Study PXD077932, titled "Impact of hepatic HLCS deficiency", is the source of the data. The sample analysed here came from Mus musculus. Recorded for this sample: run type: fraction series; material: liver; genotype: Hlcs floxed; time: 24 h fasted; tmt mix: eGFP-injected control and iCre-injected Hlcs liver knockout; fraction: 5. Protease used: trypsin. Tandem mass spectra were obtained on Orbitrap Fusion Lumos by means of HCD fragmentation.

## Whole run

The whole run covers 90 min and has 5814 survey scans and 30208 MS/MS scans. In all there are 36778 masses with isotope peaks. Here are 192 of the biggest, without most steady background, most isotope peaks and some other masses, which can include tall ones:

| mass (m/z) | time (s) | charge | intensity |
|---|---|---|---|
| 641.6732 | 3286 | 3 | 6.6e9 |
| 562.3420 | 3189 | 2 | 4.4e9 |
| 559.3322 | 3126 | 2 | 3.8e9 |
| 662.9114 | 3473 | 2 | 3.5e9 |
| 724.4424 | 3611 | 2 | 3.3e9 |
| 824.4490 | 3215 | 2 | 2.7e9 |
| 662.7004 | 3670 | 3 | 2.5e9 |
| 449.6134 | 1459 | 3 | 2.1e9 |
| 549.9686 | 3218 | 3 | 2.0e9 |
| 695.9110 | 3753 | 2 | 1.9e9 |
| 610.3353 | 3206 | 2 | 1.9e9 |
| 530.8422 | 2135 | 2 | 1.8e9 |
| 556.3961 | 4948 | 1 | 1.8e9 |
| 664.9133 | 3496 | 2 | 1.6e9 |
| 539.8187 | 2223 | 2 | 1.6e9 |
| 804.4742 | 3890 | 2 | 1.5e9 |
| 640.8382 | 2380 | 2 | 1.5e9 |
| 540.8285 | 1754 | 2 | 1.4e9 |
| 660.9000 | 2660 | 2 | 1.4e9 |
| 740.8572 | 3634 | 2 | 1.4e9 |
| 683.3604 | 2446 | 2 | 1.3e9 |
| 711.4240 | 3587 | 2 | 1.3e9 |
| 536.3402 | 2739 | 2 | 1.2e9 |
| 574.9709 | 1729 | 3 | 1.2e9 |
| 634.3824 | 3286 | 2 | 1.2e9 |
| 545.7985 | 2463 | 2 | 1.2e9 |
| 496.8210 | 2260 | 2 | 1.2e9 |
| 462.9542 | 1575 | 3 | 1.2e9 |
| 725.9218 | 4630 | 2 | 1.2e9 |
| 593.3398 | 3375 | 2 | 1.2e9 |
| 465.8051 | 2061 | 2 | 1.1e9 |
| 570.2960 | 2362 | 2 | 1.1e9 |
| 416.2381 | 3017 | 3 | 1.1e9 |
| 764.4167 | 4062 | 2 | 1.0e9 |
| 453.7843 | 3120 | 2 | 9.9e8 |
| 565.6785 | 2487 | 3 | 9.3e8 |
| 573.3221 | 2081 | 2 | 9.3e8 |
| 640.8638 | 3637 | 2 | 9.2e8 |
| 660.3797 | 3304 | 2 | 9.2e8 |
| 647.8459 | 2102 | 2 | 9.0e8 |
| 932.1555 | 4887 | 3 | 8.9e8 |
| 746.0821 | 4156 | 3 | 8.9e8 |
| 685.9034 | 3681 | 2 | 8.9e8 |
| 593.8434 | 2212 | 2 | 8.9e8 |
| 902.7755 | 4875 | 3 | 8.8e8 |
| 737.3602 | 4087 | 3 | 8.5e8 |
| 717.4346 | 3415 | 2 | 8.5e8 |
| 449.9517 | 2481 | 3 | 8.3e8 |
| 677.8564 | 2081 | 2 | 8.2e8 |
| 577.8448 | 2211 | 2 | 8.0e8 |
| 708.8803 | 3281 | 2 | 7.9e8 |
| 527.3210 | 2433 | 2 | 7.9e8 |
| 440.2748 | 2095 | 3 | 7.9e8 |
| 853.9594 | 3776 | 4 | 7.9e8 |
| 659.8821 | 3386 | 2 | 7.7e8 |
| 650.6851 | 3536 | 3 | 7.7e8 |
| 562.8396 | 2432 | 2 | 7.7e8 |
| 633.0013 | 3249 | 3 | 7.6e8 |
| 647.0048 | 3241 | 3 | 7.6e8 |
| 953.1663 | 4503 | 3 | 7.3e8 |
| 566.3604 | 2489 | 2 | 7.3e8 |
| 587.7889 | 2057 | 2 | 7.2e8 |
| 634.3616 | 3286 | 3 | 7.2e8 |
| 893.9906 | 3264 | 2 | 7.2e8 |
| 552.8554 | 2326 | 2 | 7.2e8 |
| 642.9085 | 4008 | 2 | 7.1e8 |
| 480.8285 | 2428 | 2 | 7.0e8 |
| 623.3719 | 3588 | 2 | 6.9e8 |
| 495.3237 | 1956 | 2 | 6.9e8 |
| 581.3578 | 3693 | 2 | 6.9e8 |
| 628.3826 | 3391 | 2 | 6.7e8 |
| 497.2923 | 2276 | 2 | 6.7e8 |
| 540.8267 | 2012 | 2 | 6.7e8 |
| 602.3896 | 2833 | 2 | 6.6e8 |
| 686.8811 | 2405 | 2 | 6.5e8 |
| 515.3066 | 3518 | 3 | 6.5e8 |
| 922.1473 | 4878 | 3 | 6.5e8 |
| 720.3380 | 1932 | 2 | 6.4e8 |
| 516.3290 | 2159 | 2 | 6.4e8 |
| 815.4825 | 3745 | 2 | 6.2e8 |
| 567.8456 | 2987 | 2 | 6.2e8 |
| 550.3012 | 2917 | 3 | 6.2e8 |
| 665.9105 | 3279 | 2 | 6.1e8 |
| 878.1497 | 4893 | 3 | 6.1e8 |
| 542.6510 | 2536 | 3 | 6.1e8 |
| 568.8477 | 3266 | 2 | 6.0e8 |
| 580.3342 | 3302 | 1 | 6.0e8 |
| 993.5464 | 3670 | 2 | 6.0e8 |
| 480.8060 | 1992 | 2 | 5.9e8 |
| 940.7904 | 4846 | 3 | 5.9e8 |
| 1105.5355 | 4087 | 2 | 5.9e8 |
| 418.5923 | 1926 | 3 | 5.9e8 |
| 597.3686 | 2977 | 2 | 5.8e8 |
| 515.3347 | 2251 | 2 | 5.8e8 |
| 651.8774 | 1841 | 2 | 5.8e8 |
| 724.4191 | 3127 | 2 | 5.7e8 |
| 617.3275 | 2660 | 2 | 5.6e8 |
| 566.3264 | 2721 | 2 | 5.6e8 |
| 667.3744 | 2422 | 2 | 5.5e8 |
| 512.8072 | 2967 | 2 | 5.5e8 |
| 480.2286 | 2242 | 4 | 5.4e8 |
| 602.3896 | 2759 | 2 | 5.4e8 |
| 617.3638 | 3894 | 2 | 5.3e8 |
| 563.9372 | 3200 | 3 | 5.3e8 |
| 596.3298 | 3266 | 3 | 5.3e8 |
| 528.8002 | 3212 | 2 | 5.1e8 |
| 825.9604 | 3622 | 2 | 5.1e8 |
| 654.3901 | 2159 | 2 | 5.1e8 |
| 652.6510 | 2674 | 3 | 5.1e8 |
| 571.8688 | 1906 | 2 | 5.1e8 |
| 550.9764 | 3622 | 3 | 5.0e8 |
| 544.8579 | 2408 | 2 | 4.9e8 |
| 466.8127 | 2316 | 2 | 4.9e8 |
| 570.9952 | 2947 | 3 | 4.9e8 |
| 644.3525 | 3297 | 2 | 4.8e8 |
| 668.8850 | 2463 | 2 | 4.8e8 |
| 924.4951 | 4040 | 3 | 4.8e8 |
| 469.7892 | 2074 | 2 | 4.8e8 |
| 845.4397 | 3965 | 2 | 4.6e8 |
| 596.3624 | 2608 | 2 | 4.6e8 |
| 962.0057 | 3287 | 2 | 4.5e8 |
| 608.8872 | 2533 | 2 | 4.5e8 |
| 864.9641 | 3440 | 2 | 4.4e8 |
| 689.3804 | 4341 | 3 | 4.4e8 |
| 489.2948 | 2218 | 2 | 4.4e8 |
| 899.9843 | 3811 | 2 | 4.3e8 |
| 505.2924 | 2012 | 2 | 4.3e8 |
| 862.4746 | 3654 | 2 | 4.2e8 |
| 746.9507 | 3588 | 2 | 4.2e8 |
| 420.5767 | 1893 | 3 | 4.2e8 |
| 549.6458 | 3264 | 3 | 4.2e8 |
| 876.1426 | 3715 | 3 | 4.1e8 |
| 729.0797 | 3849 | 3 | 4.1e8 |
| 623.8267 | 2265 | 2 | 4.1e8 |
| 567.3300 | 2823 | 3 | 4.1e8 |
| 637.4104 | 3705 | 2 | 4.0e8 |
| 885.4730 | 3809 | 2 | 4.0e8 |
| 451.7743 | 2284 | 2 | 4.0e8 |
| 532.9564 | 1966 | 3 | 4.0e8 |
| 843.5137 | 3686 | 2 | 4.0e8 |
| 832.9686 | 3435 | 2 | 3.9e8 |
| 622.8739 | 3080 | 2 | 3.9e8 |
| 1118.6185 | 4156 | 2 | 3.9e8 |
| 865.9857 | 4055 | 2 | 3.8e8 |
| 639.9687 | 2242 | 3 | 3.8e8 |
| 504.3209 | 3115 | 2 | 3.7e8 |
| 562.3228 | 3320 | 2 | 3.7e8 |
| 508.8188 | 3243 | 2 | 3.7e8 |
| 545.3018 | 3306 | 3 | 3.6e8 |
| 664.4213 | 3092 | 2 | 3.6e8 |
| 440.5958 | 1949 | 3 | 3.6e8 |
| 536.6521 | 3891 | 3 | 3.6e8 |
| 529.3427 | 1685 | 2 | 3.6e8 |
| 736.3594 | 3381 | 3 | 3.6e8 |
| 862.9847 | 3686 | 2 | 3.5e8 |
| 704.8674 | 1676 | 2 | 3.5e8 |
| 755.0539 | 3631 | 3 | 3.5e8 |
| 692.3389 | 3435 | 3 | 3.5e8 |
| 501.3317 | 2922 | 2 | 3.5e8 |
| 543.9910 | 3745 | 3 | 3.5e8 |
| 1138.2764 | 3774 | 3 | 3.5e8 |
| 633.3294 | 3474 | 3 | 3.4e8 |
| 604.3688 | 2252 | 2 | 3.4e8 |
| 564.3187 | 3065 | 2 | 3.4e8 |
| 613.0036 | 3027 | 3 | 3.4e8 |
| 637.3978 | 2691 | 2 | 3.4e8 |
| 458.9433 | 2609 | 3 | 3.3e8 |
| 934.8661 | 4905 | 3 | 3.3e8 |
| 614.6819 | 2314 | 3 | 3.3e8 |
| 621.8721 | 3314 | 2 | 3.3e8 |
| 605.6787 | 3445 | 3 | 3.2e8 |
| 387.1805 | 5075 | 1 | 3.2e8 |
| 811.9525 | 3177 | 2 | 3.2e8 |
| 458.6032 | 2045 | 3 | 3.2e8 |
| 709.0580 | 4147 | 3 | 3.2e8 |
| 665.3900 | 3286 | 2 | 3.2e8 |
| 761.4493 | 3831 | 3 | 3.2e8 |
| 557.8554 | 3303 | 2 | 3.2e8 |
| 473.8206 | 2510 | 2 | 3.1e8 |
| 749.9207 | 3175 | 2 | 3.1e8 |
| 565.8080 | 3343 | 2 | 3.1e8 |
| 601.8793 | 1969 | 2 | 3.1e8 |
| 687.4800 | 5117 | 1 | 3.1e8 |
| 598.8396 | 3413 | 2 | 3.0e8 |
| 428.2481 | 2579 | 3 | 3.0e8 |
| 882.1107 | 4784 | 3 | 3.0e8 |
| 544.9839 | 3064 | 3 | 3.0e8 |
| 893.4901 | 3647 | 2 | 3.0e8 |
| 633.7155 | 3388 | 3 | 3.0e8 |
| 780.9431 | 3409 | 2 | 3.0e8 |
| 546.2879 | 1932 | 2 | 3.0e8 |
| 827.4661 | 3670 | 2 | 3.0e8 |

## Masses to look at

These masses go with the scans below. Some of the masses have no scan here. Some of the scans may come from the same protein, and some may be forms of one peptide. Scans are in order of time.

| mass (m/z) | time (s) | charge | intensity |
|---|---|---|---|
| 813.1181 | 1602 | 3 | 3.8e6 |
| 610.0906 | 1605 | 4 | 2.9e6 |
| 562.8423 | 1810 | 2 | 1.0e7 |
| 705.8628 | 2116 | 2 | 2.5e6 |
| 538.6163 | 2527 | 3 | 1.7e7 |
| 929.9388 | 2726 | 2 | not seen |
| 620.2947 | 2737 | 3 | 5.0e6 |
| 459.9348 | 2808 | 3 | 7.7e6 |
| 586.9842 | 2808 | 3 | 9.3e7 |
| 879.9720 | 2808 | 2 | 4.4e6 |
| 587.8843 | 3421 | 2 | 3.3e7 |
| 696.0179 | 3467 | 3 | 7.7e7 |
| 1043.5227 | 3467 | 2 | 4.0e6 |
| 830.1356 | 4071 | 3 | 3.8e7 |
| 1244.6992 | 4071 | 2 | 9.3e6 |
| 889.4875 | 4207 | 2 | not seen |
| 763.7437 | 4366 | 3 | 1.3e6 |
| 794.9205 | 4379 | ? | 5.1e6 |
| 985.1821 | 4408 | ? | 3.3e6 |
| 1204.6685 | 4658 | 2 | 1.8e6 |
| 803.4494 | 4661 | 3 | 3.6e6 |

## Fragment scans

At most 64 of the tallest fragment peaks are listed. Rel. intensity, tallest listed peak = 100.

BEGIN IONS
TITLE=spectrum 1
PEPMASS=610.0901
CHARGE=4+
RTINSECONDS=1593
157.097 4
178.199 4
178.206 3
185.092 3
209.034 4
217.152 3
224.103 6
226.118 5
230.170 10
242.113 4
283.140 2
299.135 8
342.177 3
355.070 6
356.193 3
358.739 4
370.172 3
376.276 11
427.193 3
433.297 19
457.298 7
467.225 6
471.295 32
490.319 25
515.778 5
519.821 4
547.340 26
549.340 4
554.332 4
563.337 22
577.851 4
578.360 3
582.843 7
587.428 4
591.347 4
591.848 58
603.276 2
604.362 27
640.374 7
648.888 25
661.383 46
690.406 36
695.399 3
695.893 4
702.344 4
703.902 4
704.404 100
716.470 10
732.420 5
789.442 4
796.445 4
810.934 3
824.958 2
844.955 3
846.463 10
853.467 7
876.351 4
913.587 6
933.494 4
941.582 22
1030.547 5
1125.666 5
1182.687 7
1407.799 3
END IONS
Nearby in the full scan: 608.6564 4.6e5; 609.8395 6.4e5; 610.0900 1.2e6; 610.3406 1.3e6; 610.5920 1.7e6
Possible sequences:
  [+229.1629]-K[+229.1629]EPQPSGPQPSGGAGGGGGK[+229.1629]	0.99
Peak identities:
704.40: b9(2+)
591.85: b7(2+)
661.38: y6
471.30: b4(2+)
604.36: y5
547.34: y4
490.32: y3
563.34: b6(2+)
941.58: b4
433.30: y2
376.28: y1
716.47: b2
846.46: y9
230.17: intact tag
299.14: int PSGG
1182.69: b7
640.37: b8(2+)
582.84: b7-18(2+)
853.47: b13(2+)
224.10: int PSG-18
467.23: int PQPSG
913.59: a4
226.12: int PQ
732.42: y7
515.78: y11(2+)
1030.55: y11
1125.67: b6
933.49: y10
587.43: b1
358.74: b2(2+)
554.33: b6-18(2+)
789.44: y8
519.82: b5(2+)
242.11: int PSG
157.10: int PS-28
796.45: b11(2+)
695.89: b9-17(2+)
1407.80: b9
370.17: int QPSG
185.09: int PS
217.15: y2(2+)
695.40: b9-18(2+)
844.96: b13-17(2+)
427.19: int PSGGAG
283.14: int GPQ
824.96: b12(2+)

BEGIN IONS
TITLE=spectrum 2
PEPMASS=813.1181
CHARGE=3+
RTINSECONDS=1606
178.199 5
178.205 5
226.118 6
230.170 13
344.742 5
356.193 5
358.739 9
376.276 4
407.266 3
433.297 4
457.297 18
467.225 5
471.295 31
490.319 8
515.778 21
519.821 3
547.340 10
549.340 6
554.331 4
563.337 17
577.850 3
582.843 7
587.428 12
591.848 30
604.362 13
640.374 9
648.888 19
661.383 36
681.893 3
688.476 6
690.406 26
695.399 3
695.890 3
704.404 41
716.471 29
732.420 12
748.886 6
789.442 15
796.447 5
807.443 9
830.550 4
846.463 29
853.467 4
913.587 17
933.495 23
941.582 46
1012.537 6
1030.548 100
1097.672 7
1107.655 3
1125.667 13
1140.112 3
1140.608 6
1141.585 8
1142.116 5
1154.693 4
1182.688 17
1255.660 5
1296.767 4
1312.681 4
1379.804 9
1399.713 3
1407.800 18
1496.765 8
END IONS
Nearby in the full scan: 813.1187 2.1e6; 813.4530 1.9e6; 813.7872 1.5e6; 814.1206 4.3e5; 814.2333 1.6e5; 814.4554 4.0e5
The same neutral mass as scan 1, at another charge and at about the same time. The peaks in common include scan 1's y5, y6, y7, y8, y9, y10, y11 and y11(2+).
Possible sequences:
  [+229.1629]-K[+229.1629]EPQPSGPQPSGGAGGGGGK[+229.1629]	0.99
Peak identities:
1030.55: y11
941.58: b4
704.40: b9(2+)
661.38: y6
471.30: b4(2+)
591.85: b7(2+)
716.47: b2
846.46: y9
933.50: y10
515.78: y11(2+)
1407.80: b9
1182.69: b7
913.59: a4
563.34: b6(2+)
789.44: y8
1125.67: b6
604.36: y5
230.17: intact tag
732.42: y7
587.43: b1
547.34: y4
807.44: p-17(3+)
358.74: b2(2+)
640.37: b8(2+)
1379.80: a9
1496.77: y16
490.32: y3
1141.59: y12-17
1097.67: a6
582.84: b7-18(2+)
226.12: int PQ
688.48: a2
748.89: y16(2+)
1012.54: y11-18
1255.66: y13
467.23: int PQPSG
796.45: b11(2+)
376.28: y1
554.33: b6-18(2+)
1312.68: y14
853.47: b13(2+)
433.30: y2
1154.69: a7
519.82: b5(2+)
407.27: b3(2+)
1399.71: y15
695.89: b9-17(2+)
695.40: b9-18(2+)
1107.66: b6-18

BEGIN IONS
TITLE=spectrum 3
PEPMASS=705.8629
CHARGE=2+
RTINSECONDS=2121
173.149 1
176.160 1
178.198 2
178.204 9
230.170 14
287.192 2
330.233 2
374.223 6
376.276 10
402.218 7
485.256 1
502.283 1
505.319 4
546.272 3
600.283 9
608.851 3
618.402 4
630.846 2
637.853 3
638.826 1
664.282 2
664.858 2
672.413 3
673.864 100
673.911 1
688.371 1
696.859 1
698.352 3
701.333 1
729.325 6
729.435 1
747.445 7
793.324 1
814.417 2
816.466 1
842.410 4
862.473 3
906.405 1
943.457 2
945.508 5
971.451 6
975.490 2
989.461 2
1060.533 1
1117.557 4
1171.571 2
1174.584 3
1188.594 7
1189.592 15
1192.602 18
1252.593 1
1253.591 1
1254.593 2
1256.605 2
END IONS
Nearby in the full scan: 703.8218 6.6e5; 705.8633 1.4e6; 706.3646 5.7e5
Possible sequences:
  [+229.1629]-GDM[+15.9949]DELEK[+229.1629]	0.99
Peak identities:
673.86: p-64(2+)
230.17: intact tag
376.28: y1
600.28: b4-64
402.22: b2
747.45: y4
374.22: y4(2+)
729.33: b5-64
971.45: b7-64
945.51: y6-64
505.32: y2
618.40: y3
842.41: b6-64
862.47: y5
287.19: b1
664.28: b4
729.44: y4-18
696.86: p-18(2+)
906.41: b6
793.32: b5
1060.53: y7-64
485.26: b3-64

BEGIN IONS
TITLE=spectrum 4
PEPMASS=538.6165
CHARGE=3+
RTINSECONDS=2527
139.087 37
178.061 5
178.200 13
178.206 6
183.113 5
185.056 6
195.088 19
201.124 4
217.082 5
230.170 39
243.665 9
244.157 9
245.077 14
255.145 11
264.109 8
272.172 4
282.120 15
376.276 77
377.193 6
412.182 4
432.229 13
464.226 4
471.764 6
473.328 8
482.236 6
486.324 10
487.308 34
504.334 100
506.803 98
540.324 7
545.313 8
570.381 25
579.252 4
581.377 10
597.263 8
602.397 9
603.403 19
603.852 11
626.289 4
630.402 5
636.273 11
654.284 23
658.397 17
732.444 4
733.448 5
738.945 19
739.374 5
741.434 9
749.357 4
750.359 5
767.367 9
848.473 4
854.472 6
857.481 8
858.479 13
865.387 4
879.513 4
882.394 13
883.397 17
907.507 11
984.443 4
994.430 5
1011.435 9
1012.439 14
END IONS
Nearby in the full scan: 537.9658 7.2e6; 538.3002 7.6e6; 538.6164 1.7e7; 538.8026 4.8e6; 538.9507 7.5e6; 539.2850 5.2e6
Possible sequences:
  GHSLSDGLDEVQK[+229.1629]	0.99
Peak identities:
504.33: y2
376.28: y1
230.17: intact tag
487.31: y2-17
654.28: b7
195.09: b2
603.40: y3
282.12: b3
245.08: int DE
882.39: b9
636.27: b7-18
486.32: y2-18
767.37: b8
1011.44: b10
244.16: y2-17(2+)
264.11: b3-18
597.26: b6
482.24: b5
377.19: b4-18
183.11: int SL-18
217.08: int DE-28
739.37: a8
201.12: int SL
732.44: y4
579.25: b6-18
464.23: b5-18
626.29: a7
749.36: b8-18

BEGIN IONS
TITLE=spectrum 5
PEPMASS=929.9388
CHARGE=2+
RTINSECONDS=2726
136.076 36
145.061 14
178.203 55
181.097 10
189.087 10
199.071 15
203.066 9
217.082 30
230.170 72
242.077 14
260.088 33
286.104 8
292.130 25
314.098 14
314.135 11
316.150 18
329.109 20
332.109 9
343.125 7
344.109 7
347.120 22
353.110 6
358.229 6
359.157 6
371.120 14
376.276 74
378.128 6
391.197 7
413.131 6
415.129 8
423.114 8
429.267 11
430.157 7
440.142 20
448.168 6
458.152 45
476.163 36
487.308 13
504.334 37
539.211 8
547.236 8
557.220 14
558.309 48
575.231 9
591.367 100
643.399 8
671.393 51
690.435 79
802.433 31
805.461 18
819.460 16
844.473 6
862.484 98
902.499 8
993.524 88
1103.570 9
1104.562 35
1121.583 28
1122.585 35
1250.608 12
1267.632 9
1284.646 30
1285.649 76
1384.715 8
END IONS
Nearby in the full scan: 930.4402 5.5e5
Possible sequences:
  SGDSEVYQMGDVSQK[+229.1629]	0.99
Peak identities:
591.37: y3
862.48: y6
993.52: y7
690.44: y4
376.28: y1
230.17: intact tag
458.15: b5-18
504.33: y2
476.16: b5
136.08: imm(Y)
1104.56: y8-17
1122.59: y8 isotope
260.09: b3
1284.65: y9
217.08: int SE
1121.58: y8
292.13: int YQ
347.12: b4
329.11: b4-18
316.15: int SEV
805.46: y5
199.07: int SE-18
557.22: b6-18
145.06: b2
314.10: int DSE-18
242.08: b3-18
487.31: y2-17
189.09: int SE-28
332.11: int DSE
203.07: int DS
1103.57: y8-18
575.23: b6
547.24: a6
391.20: int VYQ
844.47: y6-18
448.17: a5
359.16: int GDVS

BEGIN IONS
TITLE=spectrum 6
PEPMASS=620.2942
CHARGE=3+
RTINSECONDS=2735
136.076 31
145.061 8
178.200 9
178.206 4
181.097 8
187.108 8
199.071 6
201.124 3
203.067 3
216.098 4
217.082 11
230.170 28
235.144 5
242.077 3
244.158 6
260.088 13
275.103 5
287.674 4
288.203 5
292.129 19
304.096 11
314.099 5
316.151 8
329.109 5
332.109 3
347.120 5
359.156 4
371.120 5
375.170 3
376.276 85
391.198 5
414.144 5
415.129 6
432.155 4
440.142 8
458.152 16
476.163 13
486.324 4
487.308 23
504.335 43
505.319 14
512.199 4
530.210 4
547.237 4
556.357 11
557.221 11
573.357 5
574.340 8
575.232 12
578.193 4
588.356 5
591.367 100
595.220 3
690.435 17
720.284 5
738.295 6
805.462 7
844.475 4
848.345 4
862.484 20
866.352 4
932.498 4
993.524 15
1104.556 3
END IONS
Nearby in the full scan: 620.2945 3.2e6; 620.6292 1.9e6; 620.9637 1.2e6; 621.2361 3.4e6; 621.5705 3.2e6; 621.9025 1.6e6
The same neutral mass as scan 5, in a different charge state and at about the same time. Recurring here: scan 5's b6, y1, y2, y3, y4, y5, y6 and y7.
Possible sequences:
  SGDSEVYQMGDVSQK[+229.1629]	0.99
Peak identities:
591.37: y3
376.28: y1
504.34: y2
136.08: imm(Y)
230.17: intact tag
487.31: y2-17
862.48: y6
292.13: int YQ
690.44: y4
458.15: b5-18
993.52: y7
260.09: b3
476.16: b5
575.23: b6
217.08: int SE
304.10: int MGD
557.22: b6-18
145.06: b2
316.15: int SEV
574.34: y3-17
187.11: int VS
805.46: y5
199.07: int SE-18
244.16: y2-17(2+)
738.30: b7
329.11: b4-18
347.12: b4
720.28: b7-18
391.20: int VYQ
573.36: y3-18
314.10: int DSE-18
359.16: int GDVS
432.16: int QMGD
844.48: y6-18
287.67: y3-17(2+)
866.35: b8
216.10: int SQ
547.24: a6
486.32: y2-18
848.35: b8-18
242.08: b3-18
1104.56: y8-17
203.07: int DS
332.11: int DSE

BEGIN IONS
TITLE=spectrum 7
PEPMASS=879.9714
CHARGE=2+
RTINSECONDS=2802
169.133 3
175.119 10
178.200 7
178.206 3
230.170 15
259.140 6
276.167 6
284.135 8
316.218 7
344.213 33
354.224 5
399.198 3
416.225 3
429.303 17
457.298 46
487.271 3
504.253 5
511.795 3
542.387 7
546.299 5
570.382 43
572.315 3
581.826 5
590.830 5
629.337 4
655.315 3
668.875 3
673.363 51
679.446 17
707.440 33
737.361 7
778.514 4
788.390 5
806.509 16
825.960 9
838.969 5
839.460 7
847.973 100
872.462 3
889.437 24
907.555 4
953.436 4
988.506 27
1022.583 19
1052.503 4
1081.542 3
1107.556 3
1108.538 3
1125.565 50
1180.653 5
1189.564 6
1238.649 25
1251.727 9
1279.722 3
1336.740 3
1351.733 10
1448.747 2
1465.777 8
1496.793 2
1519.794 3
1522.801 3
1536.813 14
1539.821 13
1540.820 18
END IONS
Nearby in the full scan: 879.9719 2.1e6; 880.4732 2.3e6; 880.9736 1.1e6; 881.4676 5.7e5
Possible sequences:
  [+229.1629]-NLLHVTDTGVGM[+15.9949]TR	0.99
Peak identities:
847.97: p-64(2+)
673.36: y7-64
1125.57: y11-64
457.30: b2
570.38: b3
344.21: b1
707.44: b4
988.51: y10-64
1238.65: y12-64
889.44: y9-64
1022.58: b7
429.30: a2
679.45: a4
806.51: b5
230.17: intact tag
175.12: y1
1351.73: y13-64
1251.73: a10
1465.78: b12-18
542.39: a3
737.36: y7
316.22: a1
259.14: y2-17
1189.56: y11
276.17: y2
590.83: b9(2+)
788.39: y8-64
1180.65: b9
581.83: b9-18(2+)
953.44: y9
1052.50: y10
778.51: a5
907.56: b6
572.32: y6-64
511.80: b7(2+)
1279.72: b10
1336.74: b11
416.23: y4-64
668.88: b11(2+)

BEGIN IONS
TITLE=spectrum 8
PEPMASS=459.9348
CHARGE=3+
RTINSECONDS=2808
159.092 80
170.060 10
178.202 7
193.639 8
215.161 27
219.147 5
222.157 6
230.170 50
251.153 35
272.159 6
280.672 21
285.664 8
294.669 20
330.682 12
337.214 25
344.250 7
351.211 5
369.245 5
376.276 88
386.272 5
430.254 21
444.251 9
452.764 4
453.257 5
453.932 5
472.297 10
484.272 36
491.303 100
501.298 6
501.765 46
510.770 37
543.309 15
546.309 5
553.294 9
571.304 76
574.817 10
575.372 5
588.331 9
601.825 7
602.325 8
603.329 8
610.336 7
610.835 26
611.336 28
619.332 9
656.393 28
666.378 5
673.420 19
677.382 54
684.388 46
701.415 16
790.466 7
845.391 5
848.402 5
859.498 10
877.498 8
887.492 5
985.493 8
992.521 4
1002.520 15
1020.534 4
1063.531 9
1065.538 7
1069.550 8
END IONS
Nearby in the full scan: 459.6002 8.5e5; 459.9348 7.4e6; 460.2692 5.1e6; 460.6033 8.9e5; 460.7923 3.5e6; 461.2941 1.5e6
Possible sequences:
  [+229.1629]-RDSLWDK[+229.1629]	0.99
Peak identities:
491.30: y2
376.28: y1
159.09: imm(W)
571.30: b3-17
677.38: y3
230.17: intact tag
684.39: b4-17
501.77: b6(2+)
484.27: b2-17
251.15: b2(2+)
294.67: b3(2+)
673.42: a4
701.42: b4
1002.52: b6
330.68: y3-17(2+)
859.50: a5
444.25: b5(2+)
588.33: b3
877.50: y5
285.66: b3-18(2+)
193.64: b1(2+)
985.49: b6-17
790.47: y4
501.30: b2
351.21: b4(2+)
453.93: p-18(3+)
887.49: b5
386.27: b1
992.52: y6

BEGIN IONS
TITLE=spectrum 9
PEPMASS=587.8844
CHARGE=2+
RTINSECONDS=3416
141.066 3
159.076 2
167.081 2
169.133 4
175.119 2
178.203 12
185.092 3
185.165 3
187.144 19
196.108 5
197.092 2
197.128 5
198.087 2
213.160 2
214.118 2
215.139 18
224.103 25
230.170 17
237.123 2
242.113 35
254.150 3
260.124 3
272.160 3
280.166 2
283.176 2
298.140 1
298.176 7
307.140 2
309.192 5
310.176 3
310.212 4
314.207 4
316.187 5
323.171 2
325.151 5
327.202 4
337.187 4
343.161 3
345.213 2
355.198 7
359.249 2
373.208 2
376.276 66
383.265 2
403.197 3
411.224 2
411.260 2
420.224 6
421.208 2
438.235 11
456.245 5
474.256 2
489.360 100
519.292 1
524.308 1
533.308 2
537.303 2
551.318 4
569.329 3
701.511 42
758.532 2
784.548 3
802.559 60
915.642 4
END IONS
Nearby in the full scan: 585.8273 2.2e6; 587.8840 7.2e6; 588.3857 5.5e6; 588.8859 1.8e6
Possible sequences:
  GTTITLVLK[+229.1629]	0.99
Peak identities:
489.36: y2
376.28: y1
802.56: y5
701.51: y4
242.11: b3-18
187.14: int TI-28
215.14: int TI
230.17: intact tag
298.18: int TTI-18
355.20: b4-18
197.13: int TI-18
316.19: int TTI
456.25: b5-18
915.64: y6
314.21: int TLV
784.55: y5-18
141.07: b2-18
185.17: int LV-28
260.12: b3
569.33: b6-18
373.21: b4
159.08: b2
474.26: b5
345.21: a4
213.16: int LV
359.25: y1-17

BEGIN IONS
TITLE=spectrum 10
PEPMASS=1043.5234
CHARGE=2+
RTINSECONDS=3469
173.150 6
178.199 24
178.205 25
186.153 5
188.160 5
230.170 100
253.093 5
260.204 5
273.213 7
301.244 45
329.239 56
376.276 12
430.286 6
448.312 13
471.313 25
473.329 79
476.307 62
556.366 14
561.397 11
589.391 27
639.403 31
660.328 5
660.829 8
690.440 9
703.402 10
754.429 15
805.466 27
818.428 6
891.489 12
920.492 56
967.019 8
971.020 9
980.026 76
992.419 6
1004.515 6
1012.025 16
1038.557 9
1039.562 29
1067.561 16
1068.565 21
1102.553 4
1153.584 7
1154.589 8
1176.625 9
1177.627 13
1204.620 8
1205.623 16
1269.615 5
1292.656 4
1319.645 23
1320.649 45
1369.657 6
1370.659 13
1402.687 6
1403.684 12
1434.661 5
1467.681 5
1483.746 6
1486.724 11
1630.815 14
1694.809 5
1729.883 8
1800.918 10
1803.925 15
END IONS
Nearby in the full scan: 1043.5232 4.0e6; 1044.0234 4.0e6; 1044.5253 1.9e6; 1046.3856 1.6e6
Possible sequences:
  [+229.1629]-VFITDDFHDM[+15.9949]M[+15.9949]PK[+229.1629]	0.99
Peak identities:
230.17: intact tag
473.33: y2
476.31: b2
920.49: b6
329.24: b1
301.24: a1
1039.56: a7
589.39: b3
805.47: b5
1319.65: b9
1068.57: b7 isotope
1067.56: b7
556.37: y3-64
448.31: a2
376.28: y1
561.40: a3
703.40: y4-64
690.44: b4
1176.63: a8
1204.62: b8
818.43: y5-64
1402.69: b10-64
660.33: b9(2+)
1102.55: y7-64

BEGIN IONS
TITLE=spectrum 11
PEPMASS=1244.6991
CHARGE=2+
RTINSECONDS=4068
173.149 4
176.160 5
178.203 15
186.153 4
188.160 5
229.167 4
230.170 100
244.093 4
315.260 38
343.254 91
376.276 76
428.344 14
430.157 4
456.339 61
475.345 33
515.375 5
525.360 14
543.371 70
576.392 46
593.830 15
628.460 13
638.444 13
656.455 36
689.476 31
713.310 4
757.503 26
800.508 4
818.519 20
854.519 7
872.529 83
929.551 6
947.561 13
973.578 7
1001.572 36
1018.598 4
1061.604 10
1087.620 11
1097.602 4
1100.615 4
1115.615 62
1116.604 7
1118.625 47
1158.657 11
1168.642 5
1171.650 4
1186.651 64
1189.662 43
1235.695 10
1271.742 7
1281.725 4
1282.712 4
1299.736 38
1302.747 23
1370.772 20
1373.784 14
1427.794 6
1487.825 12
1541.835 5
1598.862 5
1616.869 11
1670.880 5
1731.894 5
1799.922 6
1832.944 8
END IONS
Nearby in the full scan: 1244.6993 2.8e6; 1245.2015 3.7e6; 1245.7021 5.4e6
Possible sequences:
  [+229.1629]-LISLTDENALAGNEELTVK[+229.1629]	0.99
Peak identities:
230.17: intact tag
343.25: b1
872.53: b6
376.28: y1
543.37: b3
1186.65: b9
1115.62: b8
456.34: b2
1118.63: y8
576.39: y3
1189.66: y9
315.26: a1
1299.74: b10
1001.57: b7
656.46: b4
475.35: y2
689.48: y4
757.50: b5
1302.75: y10
1370.77: b11
818.52: y5
525.36: b3-18
1373.78: y11
428.34: a2
638.44: b4-18
947.56: y6
628.46: a4
1487.83: y12
1616.87: y13
1158.66: a9
1087.62: a8
1061.60: y7
1235.70: p-18(2+)
1832.94: y15
973.58: a7
854.52: b6-18
1271.74: a10
929.55: y6-18
1799.92: b15
1427.79: b12
1598.86: y13-18
1168.64: b9-18
1541.84: b13
515.38: a3
1731.89: y14
1670.88: b14
1282.71: b10-17
800.51: y5-18
1100.62: y8-18
430.16: int DENA
1281.73: b10-18
1171.65: y9-18
244.09: int EN
1097.60: b8-18

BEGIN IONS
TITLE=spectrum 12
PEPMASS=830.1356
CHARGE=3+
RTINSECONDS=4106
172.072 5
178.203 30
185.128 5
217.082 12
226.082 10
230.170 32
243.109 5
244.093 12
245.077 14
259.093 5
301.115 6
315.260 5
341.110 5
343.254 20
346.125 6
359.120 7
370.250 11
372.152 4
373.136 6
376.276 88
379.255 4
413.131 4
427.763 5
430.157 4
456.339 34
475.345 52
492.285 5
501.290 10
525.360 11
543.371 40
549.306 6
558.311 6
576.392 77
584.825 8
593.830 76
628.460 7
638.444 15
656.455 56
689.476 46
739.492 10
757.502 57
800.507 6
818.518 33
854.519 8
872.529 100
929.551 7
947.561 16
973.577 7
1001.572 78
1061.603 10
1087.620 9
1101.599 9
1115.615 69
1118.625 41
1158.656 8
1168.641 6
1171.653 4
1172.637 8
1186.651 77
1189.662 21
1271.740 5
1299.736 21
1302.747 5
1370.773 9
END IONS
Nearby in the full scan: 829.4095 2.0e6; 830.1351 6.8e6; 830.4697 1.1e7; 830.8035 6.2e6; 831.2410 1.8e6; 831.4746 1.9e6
The same neutral mass as scan 11, at another charge. Shared peaks include that scan's y3, y4, y5, y6, y7, y8, y9 and y10.
Possible sequences:
  [+229.1629]-LISLTDENALAGNEELTVK[+229.1629]	0.99
Peak identities:
872.53: b6
376.28: y1
1001.57: b7
576.39: y3
1186.65: b9
1115.62: b8
757.50: b5
656.46: b4
475.35: y2
689.48: y4
1118.63: y8
543.37: b3
456.34: b2
818.52: y5
230.17: intact tag
1299.74: b10
1189.66: y9
343.25: b1
947.56: y6
638.44: b4-18
245.08: int DE
217.08: int TD
244.09: int EN
525.36: b3-18
1061.60: y7
739.49: b5-18
226.08: int EN-18
1087.62: a8
1370.77: b11
1101.60: y8-17
854.52: b6-18
1172.64: y9-17
1158.66: a9
973.58: a7
359.12: int DEN
929.55: y6-18
628.46: a4
1168.64: b9-18
301.12: int GNE
346.13: int TDE
800.51: y5-18
373.14: int NEE
259.09: int EE
341.11: int DEN-18
243.11: int AGN
172.07: int GN
315.26: a1
1302.75: y10
185.13: int AL
1271.74: a10
1171.65: y9-18
372.15: int AGNE
430.16: int DENA

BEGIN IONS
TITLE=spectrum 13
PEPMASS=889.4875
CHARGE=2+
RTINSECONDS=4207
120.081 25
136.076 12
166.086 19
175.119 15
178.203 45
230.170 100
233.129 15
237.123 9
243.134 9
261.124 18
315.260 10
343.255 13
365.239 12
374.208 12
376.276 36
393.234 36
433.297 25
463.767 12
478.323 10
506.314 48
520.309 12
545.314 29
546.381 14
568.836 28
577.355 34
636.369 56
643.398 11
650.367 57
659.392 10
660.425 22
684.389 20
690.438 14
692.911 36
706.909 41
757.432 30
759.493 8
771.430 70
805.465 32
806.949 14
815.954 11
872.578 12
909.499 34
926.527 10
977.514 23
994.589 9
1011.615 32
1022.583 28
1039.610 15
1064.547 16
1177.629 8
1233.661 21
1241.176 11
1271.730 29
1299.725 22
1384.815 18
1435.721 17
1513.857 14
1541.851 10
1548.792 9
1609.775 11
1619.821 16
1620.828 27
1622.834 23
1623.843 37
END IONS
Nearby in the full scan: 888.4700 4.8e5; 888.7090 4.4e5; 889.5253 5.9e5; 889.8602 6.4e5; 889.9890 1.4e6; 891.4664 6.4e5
Possible sequences:
  [+229.1629]-LSDRPQLPYLEAF	0.99
Peak identities:
230.17: intact tag
771.43: b11(2+)
650.37: b9(2+)
706.91: b10(2+)
909.50: b6-17
1011.62: a7
545.31: b3
1271.73: a9
568.84: b8(2+)
1022.58: b7-17
120.08: imm(F)
1299.73: b9
1233.66: y10
684.39: b4-17
166.09: y1
1435.72: y12
1039.61: b7
806.95: b12(2+)
1513.86: a11
343.26: b1
463.77: b6(2+)
520.31: b7(2+)
374.21: int LPY
136.08: imm(Y)
315.26: a1
1541.85: b11
926.53: b6
237.12: y2

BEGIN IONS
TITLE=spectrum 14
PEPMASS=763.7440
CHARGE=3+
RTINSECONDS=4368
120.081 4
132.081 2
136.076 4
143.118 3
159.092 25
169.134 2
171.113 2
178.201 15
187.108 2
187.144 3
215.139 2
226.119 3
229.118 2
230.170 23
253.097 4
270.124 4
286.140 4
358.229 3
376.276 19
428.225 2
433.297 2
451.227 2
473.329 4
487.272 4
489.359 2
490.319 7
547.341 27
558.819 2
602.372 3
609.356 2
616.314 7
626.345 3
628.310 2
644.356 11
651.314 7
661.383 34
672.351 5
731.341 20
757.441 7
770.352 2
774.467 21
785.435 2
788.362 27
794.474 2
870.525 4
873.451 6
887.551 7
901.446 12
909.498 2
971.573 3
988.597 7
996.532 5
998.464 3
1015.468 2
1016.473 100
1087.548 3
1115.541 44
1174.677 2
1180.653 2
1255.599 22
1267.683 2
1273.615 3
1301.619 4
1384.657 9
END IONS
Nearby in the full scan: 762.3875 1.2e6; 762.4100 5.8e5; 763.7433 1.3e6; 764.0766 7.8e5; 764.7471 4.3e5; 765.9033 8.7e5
Possible sequences:
  [+229.1629]-QEEDGIDVWTLLNGNK[+229.1629]	0.99
Peak identities:
1016.47: b7
1115.54: b8
661.38: y4
788.36: b5
547.34: y3
159.09: imm(W)
230.17: intact tag
774.47: y5
731.34: b4
376.28: y1
901.45: b6
644.36: y4-17
1384.66: b10-18
887.55: y6
757.44: y5-17
490.32: y2
616.31: b3
988.60: y7
873.45: a6
487.27: b2
286.14: int DGI
870.53: y6-17
1301.62: b9
358.23: b1
1087.55: a8
971.57: y7-17
187.14: int TL-28
998.46: b7-18
143.12: int GI-28
171.11: int GI
770.35: b5-18
215.14: int TL
229.12: int ID
1174.68: y8

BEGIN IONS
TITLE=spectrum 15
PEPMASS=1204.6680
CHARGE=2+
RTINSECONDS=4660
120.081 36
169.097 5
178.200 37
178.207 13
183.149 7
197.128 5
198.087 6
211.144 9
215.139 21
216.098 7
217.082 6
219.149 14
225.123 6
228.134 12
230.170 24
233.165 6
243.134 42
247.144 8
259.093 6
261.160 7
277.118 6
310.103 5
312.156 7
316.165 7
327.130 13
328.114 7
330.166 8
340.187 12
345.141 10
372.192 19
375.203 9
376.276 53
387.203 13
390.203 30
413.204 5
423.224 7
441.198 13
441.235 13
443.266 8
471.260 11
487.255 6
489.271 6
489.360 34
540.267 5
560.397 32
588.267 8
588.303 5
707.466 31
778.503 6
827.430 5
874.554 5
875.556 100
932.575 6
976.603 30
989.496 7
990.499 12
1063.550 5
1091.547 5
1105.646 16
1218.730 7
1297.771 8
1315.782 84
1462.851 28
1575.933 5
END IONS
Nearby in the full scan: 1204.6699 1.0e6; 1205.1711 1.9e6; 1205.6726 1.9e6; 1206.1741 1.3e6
Possible sequences:
  ELFVQSEIFPLETPAFAIK[+229.1629]	0.99
Peak identities:
875.56: y6
1315.78: y10
376.28: y1
243.13: b2
120.08: imm(F)
489.36: y2
560.40: y3
707.47: y4
390.20: b3
976.60: y7
1462.85: y11
230.17: intact tag
215.14: a2
372.19: b3-18
1105.65: y8
219.15: int FV-28
387.20: int PAFA
441.24: int PLET
327.13: int QSE-18
340.19: int PLE
228.13: int VQ
471.26: b4-18
345.14: int QSE
211.14: int PL
375.20: int FVQ
330.17: int SEI
247.14: int FV
1297.77: y10-18
312.16: int SEI-18
1218.73: y9
216.10: int QS
316.17: int PAF
261.16: int LF
183.15: int PL-28
225.12: b2-18
489.27: b4
217.08: int SE
487.26: int EIFP
198.09: int QS-18
233.17: int LF-28
778.50: y5
1575.93: y12
169.10: int PA

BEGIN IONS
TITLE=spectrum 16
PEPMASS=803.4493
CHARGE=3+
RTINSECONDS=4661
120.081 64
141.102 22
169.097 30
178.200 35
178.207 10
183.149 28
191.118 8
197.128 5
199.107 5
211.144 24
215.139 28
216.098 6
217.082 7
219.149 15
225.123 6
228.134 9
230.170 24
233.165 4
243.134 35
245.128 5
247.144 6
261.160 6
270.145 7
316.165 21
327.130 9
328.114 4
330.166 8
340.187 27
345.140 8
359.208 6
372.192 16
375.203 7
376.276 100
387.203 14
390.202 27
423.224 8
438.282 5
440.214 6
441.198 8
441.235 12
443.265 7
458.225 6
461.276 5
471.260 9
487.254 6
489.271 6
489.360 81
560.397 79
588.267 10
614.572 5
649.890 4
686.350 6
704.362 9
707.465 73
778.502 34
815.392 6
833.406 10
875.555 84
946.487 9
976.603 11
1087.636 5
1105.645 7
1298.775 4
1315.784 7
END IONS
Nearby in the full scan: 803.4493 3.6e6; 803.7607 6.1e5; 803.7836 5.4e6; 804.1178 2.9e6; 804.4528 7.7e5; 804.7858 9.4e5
Same neutral mass as scan 15, at another charge and at about the same time. Recurring here: scan 15's y2, y3, y4, y5, y6, y7, y8 and y10.
Possible sequences:
  ELFVQSEIFPLETPAFAIK[+229.1629]	0.99
Peak identities:
376.28: y1
875.56: y6
489.36: y2
560.40: y3
707.47: y4
120.08: imm(F)
243.13: b2
778.50: y5
169.10: int PA
183.15: int PL-28
215.14: a2
340.19: int PLE
390.20: b3
230.17: intact tag
211.14: int PL
141.10: int PA-28
316.17: int PAF
372.19: b3-18
219.15: int FV-28
387.20: int PAFA
441.24: int PLET
976.60: y7
833.41: b7
471.26: b4-18
327.13: int QSE-18
704.36: b6
946.49: b8
228.13: int VQ
345.14: int QSE
330.17: int SEI
375.20: int FVQ
217.08: int SE
1105.65: y8
270.15: int TPA
1315.78: y10
489.27: b4
261.16: int LF
815.39: b7-18
225.12: b2-18
458.23: int QSEI
216.10: int QS
487.25: int EIFP
247.14: int FV
686.35: b6-18
199.11: int TP
438.28: y6(2+)
1087.64: y8-18
245.13: int FP
461.28: a4
233.17: int LF-28

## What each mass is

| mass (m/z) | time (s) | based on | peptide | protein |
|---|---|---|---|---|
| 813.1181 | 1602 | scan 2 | [+229.1629]-K[+229.1629]EPQPSGPQPSGGAGGGGGK[+229.1629] | Afg3l2 |
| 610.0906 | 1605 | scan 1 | [+229.1629]-K[+229.1629]EPQPSGPQPSGGAGGGGGK[+229.1629] | Afg3l2 |
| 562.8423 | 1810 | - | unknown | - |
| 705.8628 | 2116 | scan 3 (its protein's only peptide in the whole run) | [+229.1629]-GDM[+15.9949]DELEK[+229.1629] | Smc1a (rests on one peptide) |
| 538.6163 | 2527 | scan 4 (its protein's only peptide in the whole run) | GHSLSDGLDEVQK[+229.1629] | Mtx2 (rests on one peptide) |
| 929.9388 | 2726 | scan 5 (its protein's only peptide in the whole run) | SGDSEVYQMGDVSQK[+229.1629] | Ssbp1 (rests on one peptide) |
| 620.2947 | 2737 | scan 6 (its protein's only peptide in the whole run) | SGDSEVYQMGDVSQK[+229.1629] | Ssbp1 (rests on one peptide) |
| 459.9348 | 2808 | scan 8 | [+229.1629]-RDSLWDK[+229.1629] | Acsl5 |
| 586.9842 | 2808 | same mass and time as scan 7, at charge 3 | [+229.1629]-NLLHVTDTGVGM[+15.9949]TR | Hsp90b1 |
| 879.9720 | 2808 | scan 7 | [+229.1629]-NLLHVTDTGVGM[+15.9949]TR | Hsp90b1 |
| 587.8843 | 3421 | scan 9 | GTTITLVLK[+229.1629] | Hsp90b1 |
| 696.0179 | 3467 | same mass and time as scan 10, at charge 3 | [+229.1629]-VFITDDFHDM[+15.9949]M[+15.9949]PK[+229.1629] | Hsp90b1 |
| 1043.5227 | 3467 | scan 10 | [+229.1629]-VFITDDFHDM[+15.9949]M[+15.9949]PK[+229.1629] | Hsp90b1 |
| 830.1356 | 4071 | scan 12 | [+229.1629]-LISLTDENALAGNEELTVK[+229.1629] | Hsp90b1 |
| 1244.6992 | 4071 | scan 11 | [+229.1629]-LISLTDENALAGNEELTVK[+229.1629] | Hsp90b1 |
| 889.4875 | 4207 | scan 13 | [+229.1629]-LSDRPQLPYLEAF | Cyp1a2 (or a close relative) |
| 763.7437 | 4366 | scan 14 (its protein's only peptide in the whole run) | [+229.1629]-QEEDGIDVWTLLNGNK[+229.1629] | Selenop (rests on one peptide) |
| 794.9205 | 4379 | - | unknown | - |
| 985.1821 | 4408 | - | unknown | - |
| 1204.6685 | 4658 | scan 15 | ELFVQSEIFPLETPAFAIK[+229.1629] | Gmps |
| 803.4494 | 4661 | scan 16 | ELFVQSEIFPLETPAFAIK[+229.1629] | Gmps |

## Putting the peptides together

- Scans 7, 9, 10, 11 and 12: 4 peptides of Endoplasmin (Hsp90b1, P08113). These scans cover residues 117-135, 143-156, 244-252 and 416-428 of its 802 residues.